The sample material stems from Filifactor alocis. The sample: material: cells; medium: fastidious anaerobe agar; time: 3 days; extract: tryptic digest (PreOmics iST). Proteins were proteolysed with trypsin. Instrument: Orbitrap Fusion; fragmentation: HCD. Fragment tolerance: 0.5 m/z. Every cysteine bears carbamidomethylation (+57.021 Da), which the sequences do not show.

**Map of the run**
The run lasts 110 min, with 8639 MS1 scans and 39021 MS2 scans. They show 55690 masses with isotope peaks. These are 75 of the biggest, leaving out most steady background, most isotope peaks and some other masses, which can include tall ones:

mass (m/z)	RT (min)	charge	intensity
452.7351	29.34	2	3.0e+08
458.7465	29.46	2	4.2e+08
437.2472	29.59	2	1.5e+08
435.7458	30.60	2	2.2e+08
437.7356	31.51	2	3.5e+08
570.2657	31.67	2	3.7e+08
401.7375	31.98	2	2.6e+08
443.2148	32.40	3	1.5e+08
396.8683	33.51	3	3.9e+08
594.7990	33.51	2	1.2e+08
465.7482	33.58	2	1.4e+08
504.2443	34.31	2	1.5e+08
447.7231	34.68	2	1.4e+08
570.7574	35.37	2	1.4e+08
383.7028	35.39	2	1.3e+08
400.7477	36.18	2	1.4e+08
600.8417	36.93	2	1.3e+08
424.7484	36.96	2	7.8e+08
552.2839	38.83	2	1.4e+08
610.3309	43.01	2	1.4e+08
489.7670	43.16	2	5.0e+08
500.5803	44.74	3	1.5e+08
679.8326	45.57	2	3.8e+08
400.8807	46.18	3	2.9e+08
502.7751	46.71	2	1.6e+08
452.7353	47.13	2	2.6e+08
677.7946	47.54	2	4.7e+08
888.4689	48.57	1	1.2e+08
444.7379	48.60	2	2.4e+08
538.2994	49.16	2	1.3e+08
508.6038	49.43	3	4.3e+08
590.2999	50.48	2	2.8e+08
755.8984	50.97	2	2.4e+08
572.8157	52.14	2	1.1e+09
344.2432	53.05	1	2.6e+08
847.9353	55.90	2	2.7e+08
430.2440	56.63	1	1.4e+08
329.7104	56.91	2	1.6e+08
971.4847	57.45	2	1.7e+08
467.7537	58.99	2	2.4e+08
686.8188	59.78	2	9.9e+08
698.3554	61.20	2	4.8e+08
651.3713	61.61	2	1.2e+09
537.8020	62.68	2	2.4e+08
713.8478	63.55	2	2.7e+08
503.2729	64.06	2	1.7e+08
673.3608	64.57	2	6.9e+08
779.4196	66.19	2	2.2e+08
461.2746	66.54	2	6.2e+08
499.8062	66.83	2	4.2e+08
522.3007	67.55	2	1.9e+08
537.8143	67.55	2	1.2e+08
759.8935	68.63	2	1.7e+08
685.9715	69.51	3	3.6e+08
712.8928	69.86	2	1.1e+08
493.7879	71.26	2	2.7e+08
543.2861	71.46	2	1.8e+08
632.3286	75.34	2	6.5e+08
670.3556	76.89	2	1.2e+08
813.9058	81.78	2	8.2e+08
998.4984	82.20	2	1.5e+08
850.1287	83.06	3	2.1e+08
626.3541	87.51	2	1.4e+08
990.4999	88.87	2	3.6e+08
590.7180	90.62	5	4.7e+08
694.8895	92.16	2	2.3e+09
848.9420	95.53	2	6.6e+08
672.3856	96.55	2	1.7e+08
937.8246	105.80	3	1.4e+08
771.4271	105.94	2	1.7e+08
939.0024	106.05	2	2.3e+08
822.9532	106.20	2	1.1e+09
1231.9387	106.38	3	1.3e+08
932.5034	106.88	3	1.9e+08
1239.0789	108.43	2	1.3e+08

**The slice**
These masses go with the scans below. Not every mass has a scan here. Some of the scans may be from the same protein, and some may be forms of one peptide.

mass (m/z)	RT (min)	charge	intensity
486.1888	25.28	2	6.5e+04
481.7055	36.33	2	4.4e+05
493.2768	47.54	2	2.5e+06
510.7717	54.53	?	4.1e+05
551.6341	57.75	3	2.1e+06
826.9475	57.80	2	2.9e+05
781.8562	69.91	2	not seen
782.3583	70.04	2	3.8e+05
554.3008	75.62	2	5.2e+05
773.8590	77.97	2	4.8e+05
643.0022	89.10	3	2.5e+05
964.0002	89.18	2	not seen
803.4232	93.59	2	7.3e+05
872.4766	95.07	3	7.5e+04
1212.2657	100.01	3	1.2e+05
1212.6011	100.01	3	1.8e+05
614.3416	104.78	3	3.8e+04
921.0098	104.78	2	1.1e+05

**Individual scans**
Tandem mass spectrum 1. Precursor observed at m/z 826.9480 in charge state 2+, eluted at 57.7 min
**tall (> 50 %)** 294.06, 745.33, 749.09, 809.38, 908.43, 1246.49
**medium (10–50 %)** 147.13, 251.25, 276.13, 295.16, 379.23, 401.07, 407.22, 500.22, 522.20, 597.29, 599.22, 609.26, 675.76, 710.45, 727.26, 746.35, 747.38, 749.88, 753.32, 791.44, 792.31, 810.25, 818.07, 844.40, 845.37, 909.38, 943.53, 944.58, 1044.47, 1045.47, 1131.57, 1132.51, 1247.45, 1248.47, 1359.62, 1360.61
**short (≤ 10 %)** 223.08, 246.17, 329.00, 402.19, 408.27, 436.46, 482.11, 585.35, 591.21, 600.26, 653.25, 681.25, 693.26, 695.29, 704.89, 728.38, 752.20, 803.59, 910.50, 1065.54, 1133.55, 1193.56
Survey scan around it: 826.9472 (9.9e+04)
Rank 1: GVHLDSTVVPSTDVVK
Posterior probability: 0.99
From: 5-methylthioadenosine/S-adenosylhomocysteine deaminase (mtaD, D6GSF6)
Labelled peaks: 147.13: y1, 246.17: y2, 745.33: y7, 844.40: y8, 943.53: y9, 1044.47: y10, 1131.57: y11, 1246.49: y12, 1359.62: y13, 749.09: y14²⁺, 294.06: b3, 407.22: b4, 522.20: b5, 609.26: b6, 809.38: b8, 908.43: b9, 1193.56: b12, 597.29: b12²⁺, 727.26: y7-H2O, 276.13: b3-H2O, 591.21: b6-H2O, 693.26: b7-NH3, 791.44: b8-H2O, 379.23: a4, 818.07: precursor-H2O²⁺, 408.27: b4 iso1, 746.35: y7 iso1, 810.25: b8 iso1, 845.37: y8 iso1, 909.38: b9 iso1, 944.58: y9 iso1, 1045.47: y10 iso1, 1132.51: y11 iso1, 1247.45: y12 iso1, 1360.61: y13 iso1

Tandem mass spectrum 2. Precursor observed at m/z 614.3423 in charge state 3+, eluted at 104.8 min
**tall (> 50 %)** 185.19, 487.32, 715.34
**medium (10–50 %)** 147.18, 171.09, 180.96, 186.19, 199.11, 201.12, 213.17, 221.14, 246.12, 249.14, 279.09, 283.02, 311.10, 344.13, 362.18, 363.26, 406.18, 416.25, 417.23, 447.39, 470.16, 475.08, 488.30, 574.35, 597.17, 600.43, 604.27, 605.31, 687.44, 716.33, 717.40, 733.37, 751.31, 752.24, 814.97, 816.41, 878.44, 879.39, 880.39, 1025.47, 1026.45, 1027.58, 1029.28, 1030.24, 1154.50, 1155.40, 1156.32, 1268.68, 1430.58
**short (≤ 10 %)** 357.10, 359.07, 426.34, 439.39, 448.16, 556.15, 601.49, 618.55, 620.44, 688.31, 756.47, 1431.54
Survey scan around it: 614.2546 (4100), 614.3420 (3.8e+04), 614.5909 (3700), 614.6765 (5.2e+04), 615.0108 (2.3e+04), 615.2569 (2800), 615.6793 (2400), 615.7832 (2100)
Rank 1: IVPTYIEFYDIAGLVK
Posterior probability: 0.99
From: Ribosome-binding ATPase YchF (ychF, D6GR42)
Labelled peaks: 147.18: y1, 246.12: y2, 359.07: y3, 416.25: y4, 487.32: y5, 600.43: y6, 715.34: y7, 878.44: y8, 1025.47: y9, 1154.50: y10, 1430.58: y12, 814.97: y14²⁺, 213.17: b2, 574.35: b5, 687.44: b6, 344.13: b6²⁺, 816.41: b7, 470.16: y5-NH3, 185.19: a2, 417.23: y4 iso1, 488.30: y5 iso1, 601.49: y6 iso1, 688.31: b6 iso1, 716.33: y7 iso1, 879.39: y8 iso1, 1026.45: y9 iso1, 1155.40: y10 iso1, 1431.54: y12 iso1

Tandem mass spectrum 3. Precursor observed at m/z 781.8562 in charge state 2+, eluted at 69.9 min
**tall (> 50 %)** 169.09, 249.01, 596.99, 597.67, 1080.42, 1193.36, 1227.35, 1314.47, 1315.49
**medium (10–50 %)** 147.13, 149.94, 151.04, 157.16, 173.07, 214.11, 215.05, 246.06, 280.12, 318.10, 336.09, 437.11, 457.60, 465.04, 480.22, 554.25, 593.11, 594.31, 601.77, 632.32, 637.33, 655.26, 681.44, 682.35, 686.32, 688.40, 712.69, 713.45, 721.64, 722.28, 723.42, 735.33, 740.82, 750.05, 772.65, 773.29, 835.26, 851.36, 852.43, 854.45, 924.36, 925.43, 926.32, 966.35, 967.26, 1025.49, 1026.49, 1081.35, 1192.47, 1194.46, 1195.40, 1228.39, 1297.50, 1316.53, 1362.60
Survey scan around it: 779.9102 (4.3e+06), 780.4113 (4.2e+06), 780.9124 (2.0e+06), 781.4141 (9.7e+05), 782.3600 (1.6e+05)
Rank 1: TM(ox)SFNDEELSFVK
Posterior probability: 0.99
From: Ribosome-binding ATPase YchF (ychF, D6GR42)
Labelled peaks: 147.13: y1, 246.06: y2, 480.22: y4, 593.11: y5, 722.28: y6, 851.36: y7, 966.35: y8, 1080.42: y9, 1227.35: y10, 1314.47: y11, 249.01: b2, 336.09: b3, 596.99: b5, 1297.50: y11-NH3, 318.10: b3-H2O, 465.04: b4-H2O, 772.65: precursor-H2O²⁺, 594.31: y5 iso1, 852.43: y7 iso1, 967.26: y8 iso1, 1081.35: y9 iso1, 1228.39: y10 iso1, 1315.49: y11 iso1

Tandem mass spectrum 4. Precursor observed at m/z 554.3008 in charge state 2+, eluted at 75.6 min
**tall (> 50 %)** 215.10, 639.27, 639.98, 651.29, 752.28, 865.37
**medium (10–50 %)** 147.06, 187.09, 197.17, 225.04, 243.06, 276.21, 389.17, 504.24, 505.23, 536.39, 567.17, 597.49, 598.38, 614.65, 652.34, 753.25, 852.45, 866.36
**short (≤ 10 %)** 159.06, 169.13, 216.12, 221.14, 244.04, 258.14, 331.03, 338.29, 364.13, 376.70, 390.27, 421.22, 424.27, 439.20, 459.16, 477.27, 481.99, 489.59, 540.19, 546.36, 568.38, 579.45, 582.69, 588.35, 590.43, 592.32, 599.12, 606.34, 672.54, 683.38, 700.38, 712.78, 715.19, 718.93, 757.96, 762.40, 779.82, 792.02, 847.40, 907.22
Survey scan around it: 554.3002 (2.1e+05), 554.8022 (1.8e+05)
Rank 1: EILTFDLEK
Posterior probability: 0.99
From: 5-methylthioadenosine/S-adenosylhomocysteine deaminase (mtaD, D6GSF6)
Labelled peaks: 147.06: y1, 276.21: y2, 389.17: y3, 504.24: y4, 651.29: y5, 752.28: y6, 376.70: y6²⁺, 865.37: y7, 243.06: b2, 258.14: y2-H2O, 847.40: y7-H2O, 225.04: b2-H2O, 338.29: b3-H2O, 439.20: b4-H2O, 215.10: a2, 390.27: y3 iso1, 652.34: y5 iso1, 753.25: y6 iso1, 866.36: y7 iso1

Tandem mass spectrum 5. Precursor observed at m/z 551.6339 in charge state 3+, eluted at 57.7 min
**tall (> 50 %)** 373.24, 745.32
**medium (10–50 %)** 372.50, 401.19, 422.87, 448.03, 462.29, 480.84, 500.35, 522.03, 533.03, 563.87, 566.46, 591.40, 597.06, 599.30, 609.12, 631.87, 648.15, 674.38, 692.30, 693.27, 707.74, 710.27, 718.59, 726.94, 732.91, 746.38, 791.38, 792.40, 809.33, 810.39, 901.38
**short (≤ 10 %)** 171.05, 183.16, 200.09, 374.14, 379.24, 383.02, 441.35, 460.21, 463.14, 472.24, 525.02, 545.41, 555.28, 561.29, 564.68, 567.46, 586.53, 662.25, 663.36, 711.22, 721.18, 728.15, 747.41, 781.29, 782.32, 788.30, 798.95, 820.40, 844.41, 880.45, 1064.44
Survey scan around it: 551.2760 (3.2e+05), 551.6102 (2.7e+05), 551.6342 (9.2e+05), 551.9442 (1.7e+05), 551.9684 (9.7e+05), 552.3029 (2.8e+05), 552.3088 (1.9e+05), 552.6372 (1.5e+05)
Same neutral mass as scan 1, in a different charge state and at about the same time. Recurring here: scan 1's b5, b6, b8, b12²⁺, y7 and y8.
Rank 1: GVHLDSTVVPSTDVVK
Posterior probability: 0.99
From: 5-methylthioadenosine/S-adenosylhomocysteine deaminase (mtaD, D6GSF6)
Labelled peaks: 460.21: y4, 561.29: y5, 648.15: y6, 745.32: y7, 373.24: y7²⁺, 844.41: y8, 422.87: y8²⁺, 472.24: y9²⁺, 566.46: y11²⁺, 522.03: b5, 609.12: b6, 710.27: b7, 809.33: b8, 597.06: b12²⁺, 692.30: b7-H2O, 791.38: b8-H2O, 693.27: b7-H2O iso1, 711.22: b7 iso1, 746.38: y7 iso1, 792.40: b8-H2O iso1, 810.39: b8 iso1

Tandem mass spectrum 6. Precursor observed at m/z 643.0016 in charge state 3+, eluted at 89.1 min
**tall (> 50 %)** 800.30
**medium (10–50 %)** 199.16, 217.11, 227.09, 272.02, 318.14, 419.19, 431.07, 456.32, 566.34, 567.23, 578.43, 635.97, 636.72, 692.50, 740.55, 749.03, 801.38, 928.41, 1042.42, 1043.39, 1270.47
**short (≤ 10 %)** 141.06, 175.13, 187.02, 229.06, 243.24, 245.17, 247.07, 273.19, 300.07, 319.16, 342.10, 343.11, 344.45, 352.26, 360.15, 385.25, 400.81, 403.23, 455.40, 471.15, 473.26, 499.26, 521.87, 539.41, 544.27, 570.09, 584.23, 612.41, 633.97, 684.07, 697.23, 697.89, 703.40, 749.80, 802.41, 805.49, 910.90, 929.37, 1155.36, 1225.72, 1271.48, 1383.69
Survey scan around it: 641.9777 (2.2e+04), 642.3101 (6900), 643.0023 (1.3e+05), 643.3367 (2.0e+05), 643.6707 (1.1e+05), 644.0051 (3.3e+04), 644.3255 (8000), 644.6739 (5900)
Rank 1: ADMILIDLNQPHFFPR
Posterior probability: 0.99
From: 5-methylthioadenosine/S-adenosylhomocysteine deaminase (mtaD, D6GSF6)
Labelled peaks: 175.13: y1, 272.02: y2, 419.19: y3, 566.34: y4, 703.40: y5, 352.26: y5²⁺, 800.30: y6, 400.81: y6²⁺, 928.41: y7, 1042.42: y8, 521.87: y8²⁺, 578.43: y9²⁺, 1270.47: y10, 635.97: y10²⁺, 1383.69: y11, 692.50: y11²⁺, 749.03: y12²⁺, 805.49: y13²⁺, 187.02: b2, 318.14: b3, 431.07: b4, 544.27: b5, 300.07: b3-H2O, 801.38: y6 iso1, 929.37: y7 iso1, 1043.39: y8 iso1, 1271.48: y10 iso1

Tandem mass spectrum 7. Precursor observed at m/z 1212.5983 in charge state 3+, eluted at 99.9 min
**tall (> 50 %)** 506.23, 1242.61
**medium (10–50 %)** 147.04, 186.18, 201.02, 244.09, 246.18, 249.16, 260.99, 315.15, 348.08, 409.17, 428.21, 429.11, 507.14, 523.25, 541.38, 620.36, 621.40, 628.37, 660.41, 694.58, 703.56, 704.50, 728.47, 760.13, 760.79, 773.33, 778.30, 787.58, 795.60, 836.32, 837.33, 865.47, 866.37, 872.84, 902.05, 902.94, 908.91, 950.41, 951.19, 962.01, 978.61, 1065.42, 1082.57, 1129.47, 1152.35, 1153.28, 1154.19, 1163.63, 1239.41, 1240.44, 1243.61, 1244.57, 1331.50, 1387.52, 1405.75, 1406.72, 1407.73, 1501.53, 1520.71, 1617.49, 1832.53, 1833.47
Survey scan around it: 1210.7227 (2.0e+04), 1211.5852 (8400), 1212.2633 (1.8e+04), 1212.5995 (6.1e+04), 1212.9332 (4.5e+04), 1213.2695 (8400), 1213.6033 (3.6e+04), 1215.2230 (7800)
Rank 1: SLNLLSYKPIIYIANVSEDN(deam)FSSDNSENPYVK at M+1
Posterior probability: 0.70
Competing matches: SLNLLSYKPIIYIAN(deam)VSEDNFSSDNSENPYVK at M+1 (confidence 0.10); SLNLLSYKPIIYIANVSEDNFSSDN(deam)SENPYVK at M+1 (confidence 0.10); none of these (confidence 0.10)
From: Ribosome-binding ATPase YchF (ychF, D6GR42)
Labelled peaks (top candidate): 147.04: y1, 246.18: y2, 409.17: y3, 506.23: y4, 620.36: y5, 836.32: y7, 950.41: y8, 1065.42: y9, 1152.35: y10, 1239.41: y11, 1501.53: y13, 201.02: b2, 315.15: b3, 428.21: b4, 541.38: b5, 628.37: b6, 1129.47: b10, 1405.75: b12, 703.56: b12²⁺, 760.13: b13²⁺, 795.60: b14²⁺, 902.05: b16²⁺, 523.25: b5-H2O, 773.33: b7-H2O, 1242.61: b11 or b22²⁺, 429.11: b4 iso1, 507.14: y4 iso1, 621.40: y5 iso1, 1153.28: y10 iso1, 1240.44: y11 iso1, 1406.72: b12 iso1

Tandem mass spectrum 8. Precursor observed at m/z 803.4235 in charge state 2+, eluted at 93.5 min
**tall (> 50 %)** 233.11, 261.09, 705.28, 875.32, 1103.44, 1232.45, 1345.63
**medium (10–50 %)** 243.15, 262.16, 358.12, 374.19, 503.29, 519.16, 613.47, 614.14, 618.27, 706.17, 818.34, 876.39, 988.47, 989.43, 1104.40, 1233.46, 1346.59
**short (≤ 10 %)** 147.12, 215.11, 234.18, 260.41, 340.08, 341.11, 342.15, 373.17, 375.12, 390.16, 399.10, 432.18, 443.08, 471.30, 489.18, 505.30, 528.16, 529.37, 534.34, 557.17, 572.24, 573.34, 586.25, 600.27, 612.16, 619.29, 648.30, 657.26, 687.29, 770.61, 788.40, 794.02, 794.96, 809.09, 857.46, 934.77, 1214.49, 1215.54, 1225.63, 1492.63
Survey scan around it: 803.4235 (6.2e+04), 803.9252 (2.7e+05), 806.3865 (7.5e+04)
Rank 1: LFLEDLGIGESGLDK
Posterior probability: 0.99
From: Ribosome-binding ATPase YchF (ychF, D6GR42)
Labelled peaks: 147.12: y1, 375.12: y3, 432.18: y4, 519.16: y5, 648.30: y6, 705.28: y7, 818.34: y8, 875.32: y9, 988.47: y10, 1103.44: y11, 1232.45: y12, 1345.63: y13, 1492.63: y14, 261.09: b2, 374.19: b3, 503.29: b4, 618.27: b5, 788.40: b7, 358.12: y3-NH3, 687.29: y7-H2O, 857.46: y9-H2O, 1214.49: y12-H2O, 243.15: b2-H2O, 600.27: b5-H2O, 233.11: a2, 619.29: b5 iso1, 706.17: y7 iso1, 876.39: y9 iso1, 989.43: y10 iso1, 1104.40: y11 iso1, 1233.46: y12 iso1, 1346.59: y13 iso1

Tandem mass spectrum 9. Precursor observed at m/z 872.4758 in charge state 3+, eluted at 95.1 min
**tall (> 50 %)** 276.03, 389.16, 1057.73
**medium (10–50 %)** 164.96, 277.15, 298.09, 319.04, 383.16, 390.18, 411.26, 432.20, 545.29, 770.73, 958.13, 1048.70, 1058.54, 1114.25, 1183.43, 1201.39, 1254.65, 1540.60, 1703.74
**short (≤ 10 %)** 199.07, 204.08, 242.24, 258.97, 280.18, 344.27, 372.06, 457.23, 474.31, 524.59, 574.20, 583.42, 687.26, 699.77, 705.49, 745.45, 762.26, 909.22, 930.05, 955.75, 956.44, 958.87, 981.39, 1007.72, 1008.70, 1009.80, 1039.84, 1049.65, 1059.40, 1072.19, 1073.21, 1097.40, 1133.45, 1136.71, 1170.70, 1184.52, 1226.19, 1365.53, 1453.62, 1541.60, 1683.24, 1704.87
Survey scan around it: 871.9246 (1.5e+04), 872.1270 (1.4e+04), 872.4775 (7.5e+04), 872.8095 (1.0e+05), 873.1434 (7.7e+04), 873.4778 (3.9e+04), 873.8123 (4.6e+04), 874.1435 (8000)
Rank 1: FQLIPSLIYSAQASDVHTVIIDGK
Posterior probability: 0.99
From: 5-methylthioadenosine/S-adenosylhomocysteine deaminase (mtaD, D6GSF6)
Labelled peaks: 204.08: y2, 319.04: y3, 432.20: y4, 545.29: y5, 745.45: y7, 981.39: y9, 1183.43: y11, 1254.65: y12, 1453.62: y14, 1540.60: y15, 770.73: y15²⁺, 1703.74: y16, 909.22: y17²⁺, 1057.73: y20²⁺, 705.49: y20³⁺, 1114.25: y21²⁺, 1170.70: y22²⁺, 276.03: b2, 389.16: b3, 1365.53: y13-NH3, 956.44: y18-H2O²⁺, 1048.70: y20-H2O²⁺, 258.97: b2-NH3, 372.06: b3-NH3, 474.31: a4, 390.18: b3 iso1, 1184.52: y11 iso1, 1541.60: y15 iso1, 1704.87: y16 iso1

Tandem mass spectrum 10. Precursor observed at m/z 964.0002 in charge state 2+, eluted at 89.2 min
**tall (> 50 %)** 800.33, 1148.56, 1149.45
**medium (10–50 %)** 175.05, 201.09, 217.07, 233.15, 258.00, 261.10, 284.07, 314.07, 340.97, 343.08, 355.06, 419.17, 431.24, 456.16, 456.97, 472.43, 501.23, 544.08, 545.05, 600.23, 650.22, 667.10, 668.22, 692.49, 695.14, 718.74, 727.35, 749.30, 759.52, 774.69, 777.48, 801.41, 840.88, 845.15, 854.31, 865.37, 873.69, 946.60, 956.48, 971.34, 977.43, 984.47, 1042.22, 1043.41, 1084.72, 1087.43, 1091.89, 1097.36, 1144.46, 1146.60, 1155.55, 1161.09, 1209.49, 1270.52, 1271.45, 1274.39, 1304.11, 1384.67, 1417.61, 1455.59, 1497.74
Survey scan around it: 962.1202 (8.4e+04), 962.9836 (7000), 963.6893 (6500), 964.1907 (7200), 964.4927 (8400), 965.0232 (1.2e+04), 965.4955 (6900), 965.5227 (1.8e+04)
Same neutral mass as scan 6, at another charge and at about the same time. The peaks in common include scan 6's b4, b5, y1, y3, y6, y10, y11²⁺ and y12²⁺.
Rank 1: ADMILIDLNQPHFFPR
Posterior probability: 0.90
From: 5-methylthioadenosine/S-adenosylhomocysteine deaminase (mtaD, D6GSF6)
Labelled peaks: 175.05: y1, 419.17: y3, 800.33: y6, 1155.55: y9, 1270.52: y10, 692.49: y11²⁺, 749.30: y12²⁺, 431.24: b4, 544.08: b5, 801.41: y6 iso1, 1271.45: y10 iso1

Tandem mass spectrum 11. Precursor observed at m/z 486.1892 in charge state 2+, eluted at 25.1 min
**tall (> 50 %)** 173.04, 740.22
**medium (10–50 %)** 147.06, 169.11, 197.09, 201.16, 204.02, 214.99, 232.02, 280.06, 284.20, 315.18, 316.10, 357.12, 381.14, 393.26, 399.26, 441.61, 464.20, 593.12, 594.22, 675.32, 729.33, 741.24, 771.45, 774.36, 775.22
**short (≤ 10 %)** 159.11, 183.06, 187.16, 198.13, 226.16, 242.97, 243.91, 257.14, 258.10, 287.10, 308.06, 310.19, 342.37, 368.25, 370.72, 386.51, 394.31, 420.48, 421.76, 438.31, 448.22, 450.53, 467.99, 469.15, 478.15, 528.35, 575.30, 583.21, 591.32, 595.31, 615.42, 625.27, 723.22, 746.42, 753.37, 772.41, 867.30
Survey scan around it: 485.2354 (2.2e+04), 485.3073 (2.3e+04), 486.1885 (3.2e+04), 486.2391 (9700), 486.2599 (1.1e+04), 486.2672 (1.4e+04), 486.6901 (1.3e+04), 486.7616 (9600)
Rank 1: ACFECER
Posterior probability: 0.80
Competing matches: none of these (confidence 0.20)
From: 5-methylthioadenosine/S-adenosylhomocysteine deaminase (mtaD, D6GSF6), if the peptide is right
Labelled peaks: 464.20: y3, 593.12: y4, 740.22: y5, 370.72: y5²⁺, 450.53: y6²⁺, 232.02: b2, 287.10: y2-NH3, 723.22: y5-NH3, 204.02: a2, 594.22: y4 iso1, 741.24: y5 iso1

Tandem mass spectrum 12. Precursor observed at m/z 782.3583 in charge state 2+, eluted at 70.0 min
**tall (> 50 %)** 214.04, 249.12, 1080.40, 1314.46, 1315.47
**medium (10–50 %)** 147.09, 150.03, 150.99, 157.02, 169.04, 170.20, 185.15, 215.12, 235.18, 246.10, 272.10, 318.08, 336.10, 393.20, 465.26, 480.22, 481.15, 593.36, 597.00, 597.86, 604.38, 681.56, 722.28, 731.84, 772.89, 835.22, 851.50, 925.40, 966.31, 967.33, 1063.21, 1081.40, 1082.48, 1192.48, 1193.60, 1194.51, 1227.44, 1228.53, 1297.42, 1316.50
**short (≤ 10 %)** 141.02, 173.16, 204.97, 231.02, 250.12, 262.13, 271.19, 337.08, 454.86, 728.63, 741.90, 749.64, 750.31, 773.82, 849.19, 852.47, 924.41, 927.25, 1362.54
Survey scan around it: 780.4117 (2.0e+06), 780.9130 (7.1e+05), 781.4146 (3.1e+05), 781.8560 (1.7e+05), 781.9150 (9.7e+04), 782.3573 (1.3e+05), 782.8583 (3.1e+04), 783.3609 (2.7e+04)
Rank 1: TM(ox)SFNDEELSFVK at M+1
Posterior probability: 0.99
From: Ribosome-binding ATPase YchF (ychF, D6GR42)
Labelled peaks: 147.09: y1, 246.10: y2, 393.20: y3, 480.22: y4, 593.36: y5, 722.28: y6, 851.50: y7, 966.31: y8, 1080.40: y9, 1227.44: y10, 1314.46: y11, 249.12: b2, 336.10: b3, 597.00: b5, 1297.42: y11-NH3, 231.02: b2-H2O, 318.08: b3-H2O, 465.26: b4-H2O, 772.89: precursor-H2O²⁺, 852.47: y7 iso1, 967.33: y8 iso1, 1081.40: y9 iso1, 1315.47: y11 iso1

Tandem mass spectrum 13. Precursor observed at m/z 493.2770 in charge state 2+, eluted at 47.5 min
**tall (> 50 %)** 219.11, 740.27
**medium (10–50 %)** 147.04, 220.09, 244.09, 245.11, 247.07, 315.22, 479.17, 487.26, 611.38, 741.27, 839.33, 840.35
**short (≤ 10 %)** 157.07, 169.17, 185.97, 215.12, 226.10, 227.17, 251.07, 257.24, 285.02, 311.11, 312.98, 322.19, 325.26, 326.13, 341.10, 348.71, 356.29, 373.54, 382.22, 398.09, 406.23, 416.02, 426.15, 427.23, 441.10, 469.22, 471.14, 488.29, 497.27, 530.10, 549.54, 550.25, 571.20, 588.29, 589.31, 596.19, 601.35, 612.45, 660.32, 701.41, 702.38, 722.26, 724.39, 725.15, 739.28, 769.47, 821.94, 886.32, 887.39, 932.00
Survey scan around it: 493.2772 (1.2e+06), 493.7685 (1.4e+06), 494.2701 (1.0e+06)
Rank 1: VGQITPGWK
Posterior probability: 0.99
From: 5-methylthioadenosine/S-adenosylhomocysteine deaminase (mtaD, D6GSF6)
Labelled peaks: 147.04: y1, 487.26: y4, 244.09: y4²⁺, 588.29: y5, 701.41: y6, 886.32: y8, 157.07: b2, 285.02: b3, 398.09: b4, 596.19: b6, 839.33: b8, 315.22: y2-H2O, 571.20: y5-NH3, 406.23: y7-H2O²⁺, 257.24: a3, 488.29: y4 iso1, 702.38: y6 iso1, 840.35: b8 iso1, 887.39: y8 iso1

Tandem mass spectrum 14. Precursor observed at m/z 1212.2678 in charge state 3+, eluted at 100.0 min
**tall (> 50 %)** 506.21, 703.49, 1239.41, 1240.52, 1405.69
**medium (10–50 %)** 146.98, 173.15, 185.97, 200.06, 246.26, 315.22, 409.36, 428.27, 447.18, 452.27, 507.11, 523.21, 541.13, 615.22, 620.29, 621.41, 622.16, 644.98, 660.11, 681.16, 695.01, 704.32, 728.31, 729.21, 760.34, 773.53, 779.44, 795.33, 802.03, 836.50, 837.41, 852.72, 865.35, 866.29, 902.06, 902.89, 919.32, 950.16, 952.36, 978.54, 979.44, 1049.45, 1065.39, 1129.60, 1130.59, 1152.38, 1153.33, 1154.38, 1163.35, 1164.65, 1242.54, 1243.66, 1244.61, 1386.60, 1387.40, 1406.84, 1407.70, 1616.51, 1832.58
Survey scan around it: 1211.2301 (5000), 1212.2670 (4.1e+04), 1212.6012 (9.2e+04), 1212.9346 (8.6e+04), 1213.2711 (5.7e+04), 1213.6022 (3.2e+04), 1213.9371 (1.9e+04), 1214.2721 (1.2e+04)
Rank 1: SLNLLSYKPIIYIANVSEDN(deam)FSSDNSENPYVK
Posterior probability: 0.80
Competing matches: none of these (confidence 0.20)
From: Ribosome-binding ATPase YchF (ychF, D6GR42), if the peptide is right
Labelled peaks: 146.98: y1, 506.21: y4, 620.29: y5, 950.16: y8, 1065.39: y9, 1152.38: y10, 1239.41: y11, 1386.60: y12, 1616.51: y14, 1832.58: y16, 428.27: b4, 541.13: b5, 919.32: b8, 1129.60: b10, 1405.69: b12, 703.49: b12²⁺, 760.34: b13²⁺, 795.33: b14²⁺, 902.06: b16²⁺, 523.21: b5-H2O, 1242.54: b11 or b22²⁺, 507.11: y4 iso1, 1153.33: y10 iso1, 1240.52: y11 iso1, 1406.84: b12 iso1

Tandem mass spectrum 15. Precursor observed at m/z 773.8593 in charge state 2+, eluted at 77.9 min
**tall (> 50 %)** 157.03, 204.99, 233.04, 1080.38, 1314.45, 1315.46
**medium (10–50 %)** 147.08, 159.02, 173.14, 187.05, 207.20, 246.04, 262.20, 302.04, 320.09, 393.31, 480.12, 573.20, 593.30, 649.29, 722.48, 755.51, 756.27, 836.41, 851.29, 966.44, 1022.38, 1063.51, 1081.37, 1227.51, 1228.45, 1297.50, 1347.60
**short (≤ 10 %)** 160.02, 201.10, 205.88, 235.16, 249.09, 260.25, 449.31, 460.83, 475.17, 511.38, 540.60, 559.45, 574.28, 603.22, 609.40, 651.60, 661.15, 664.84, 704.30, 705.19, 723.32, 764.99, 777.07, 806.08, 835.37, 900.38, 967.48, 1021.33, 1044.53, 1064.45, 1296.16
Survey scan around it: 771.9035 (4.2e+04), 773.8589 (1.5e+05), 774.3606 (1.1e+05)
Compared with scan 3, this peptide measures about 15.99 Da lighter. Recurring here: that scan's y4, y5, y6, y7, y8, y9, y10 and y11. Shifted by that mass: that scan's b2 to 233.04, b3 to 320.09.
Rank 1: TMSFNDEELSFVK
Posterior probability: 0.99
From: Ribosome-binding ATPase YchF (ychF, D6GR42)
Labelled peaks: 147.08: y1, 246.04: y2, 393.31: y3, 480.12: y4, 593.30: y5, 722.48: y6, 851.29: y7, 966.44: y8, 1080.38: y9, 540.60: y9²⁺, 1227.51: y10, 1314.45: y11, 233.04: b2, 320.09: b3, 704.30: y6-H2O, 1063.51: y9-NH3, 1297.50: y11-NH3, 302.04: b3-H2O, 449.31: b4-H2O, 204.99: a2, 764.99: precursor-H2O²⁺, 967.48: y8 iso1, 1064.45: y9-NH3 iso1, 1081.37: y9 iso1, 1228.45: y10 iso1, 1315.46: y11 iso1

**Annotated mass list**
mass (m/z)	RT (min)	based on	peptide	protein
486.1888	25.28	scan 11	ACFECER (uncertain)	mtaD, if the peptide is right
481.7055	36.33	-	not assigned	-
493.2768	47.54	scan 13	VGQITPGWK	mtaD
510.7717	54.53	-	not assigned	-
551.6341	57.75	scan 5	GVHLDSTVVPSTDVVK	mtaD
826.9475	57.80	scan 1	GVHLDSTVVPSTDVVK	mtaD
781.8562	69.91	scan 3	TM(ox)SFNDEELSFVK	ychF
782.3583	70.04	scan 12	TM(ox)SFNDEELSFVK at M+1	ychF
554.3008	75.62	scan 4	EILTFDLEK	mtaD
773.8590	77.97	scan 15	TMSFNDEELSFVK	ychF
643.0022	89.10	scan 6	ADMILIDLNQPHFFPR	mtaD
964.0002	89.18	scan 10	ADMILIDLNQPHFFPR	mtaD
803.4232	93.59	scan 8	LFLEDLGIGESGLDK	ychF
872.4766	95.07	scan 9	FQLIPSLIYSAQASDVHTVIIDGK	mtaD
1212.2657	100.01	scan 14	SLNLLSYKPIIYIANVSEDN(deam)FSSDNSENPYVK (uncertain)	ychF, if the peptide is right
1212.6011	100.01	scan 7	SLNLLSYKPIIYIANVSEDN(deam)FSSDNSENPYVK at M+1 (uncertain)	ychF
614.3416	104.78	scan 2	IVPTYIEFYDIAGLVK	ychF
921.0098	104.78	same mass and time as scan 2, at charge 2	IVPTYIEFYDIAGLVK	ychF

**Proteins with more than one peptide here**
- Scans 1, 4, 5, 6, 9, 10 and 13: 5 peptides of 5-methylthioadenosine/S-adenosylhomocysteine deaminase (mtaD, D6GSF6). These scans cover residues 319-334, 349-397 and 404-412 of its 428 residues. Scan 11 may belong here too.
- Scans 2, 3, 7, 8, 12 and 15: 4 peptides of Ribosome-binding ATPase YchF (ychF, D6GR42). These scans cover residues 61-76, 177-221 and 255-269 of its 365 residues. Scan 14 may belong here too.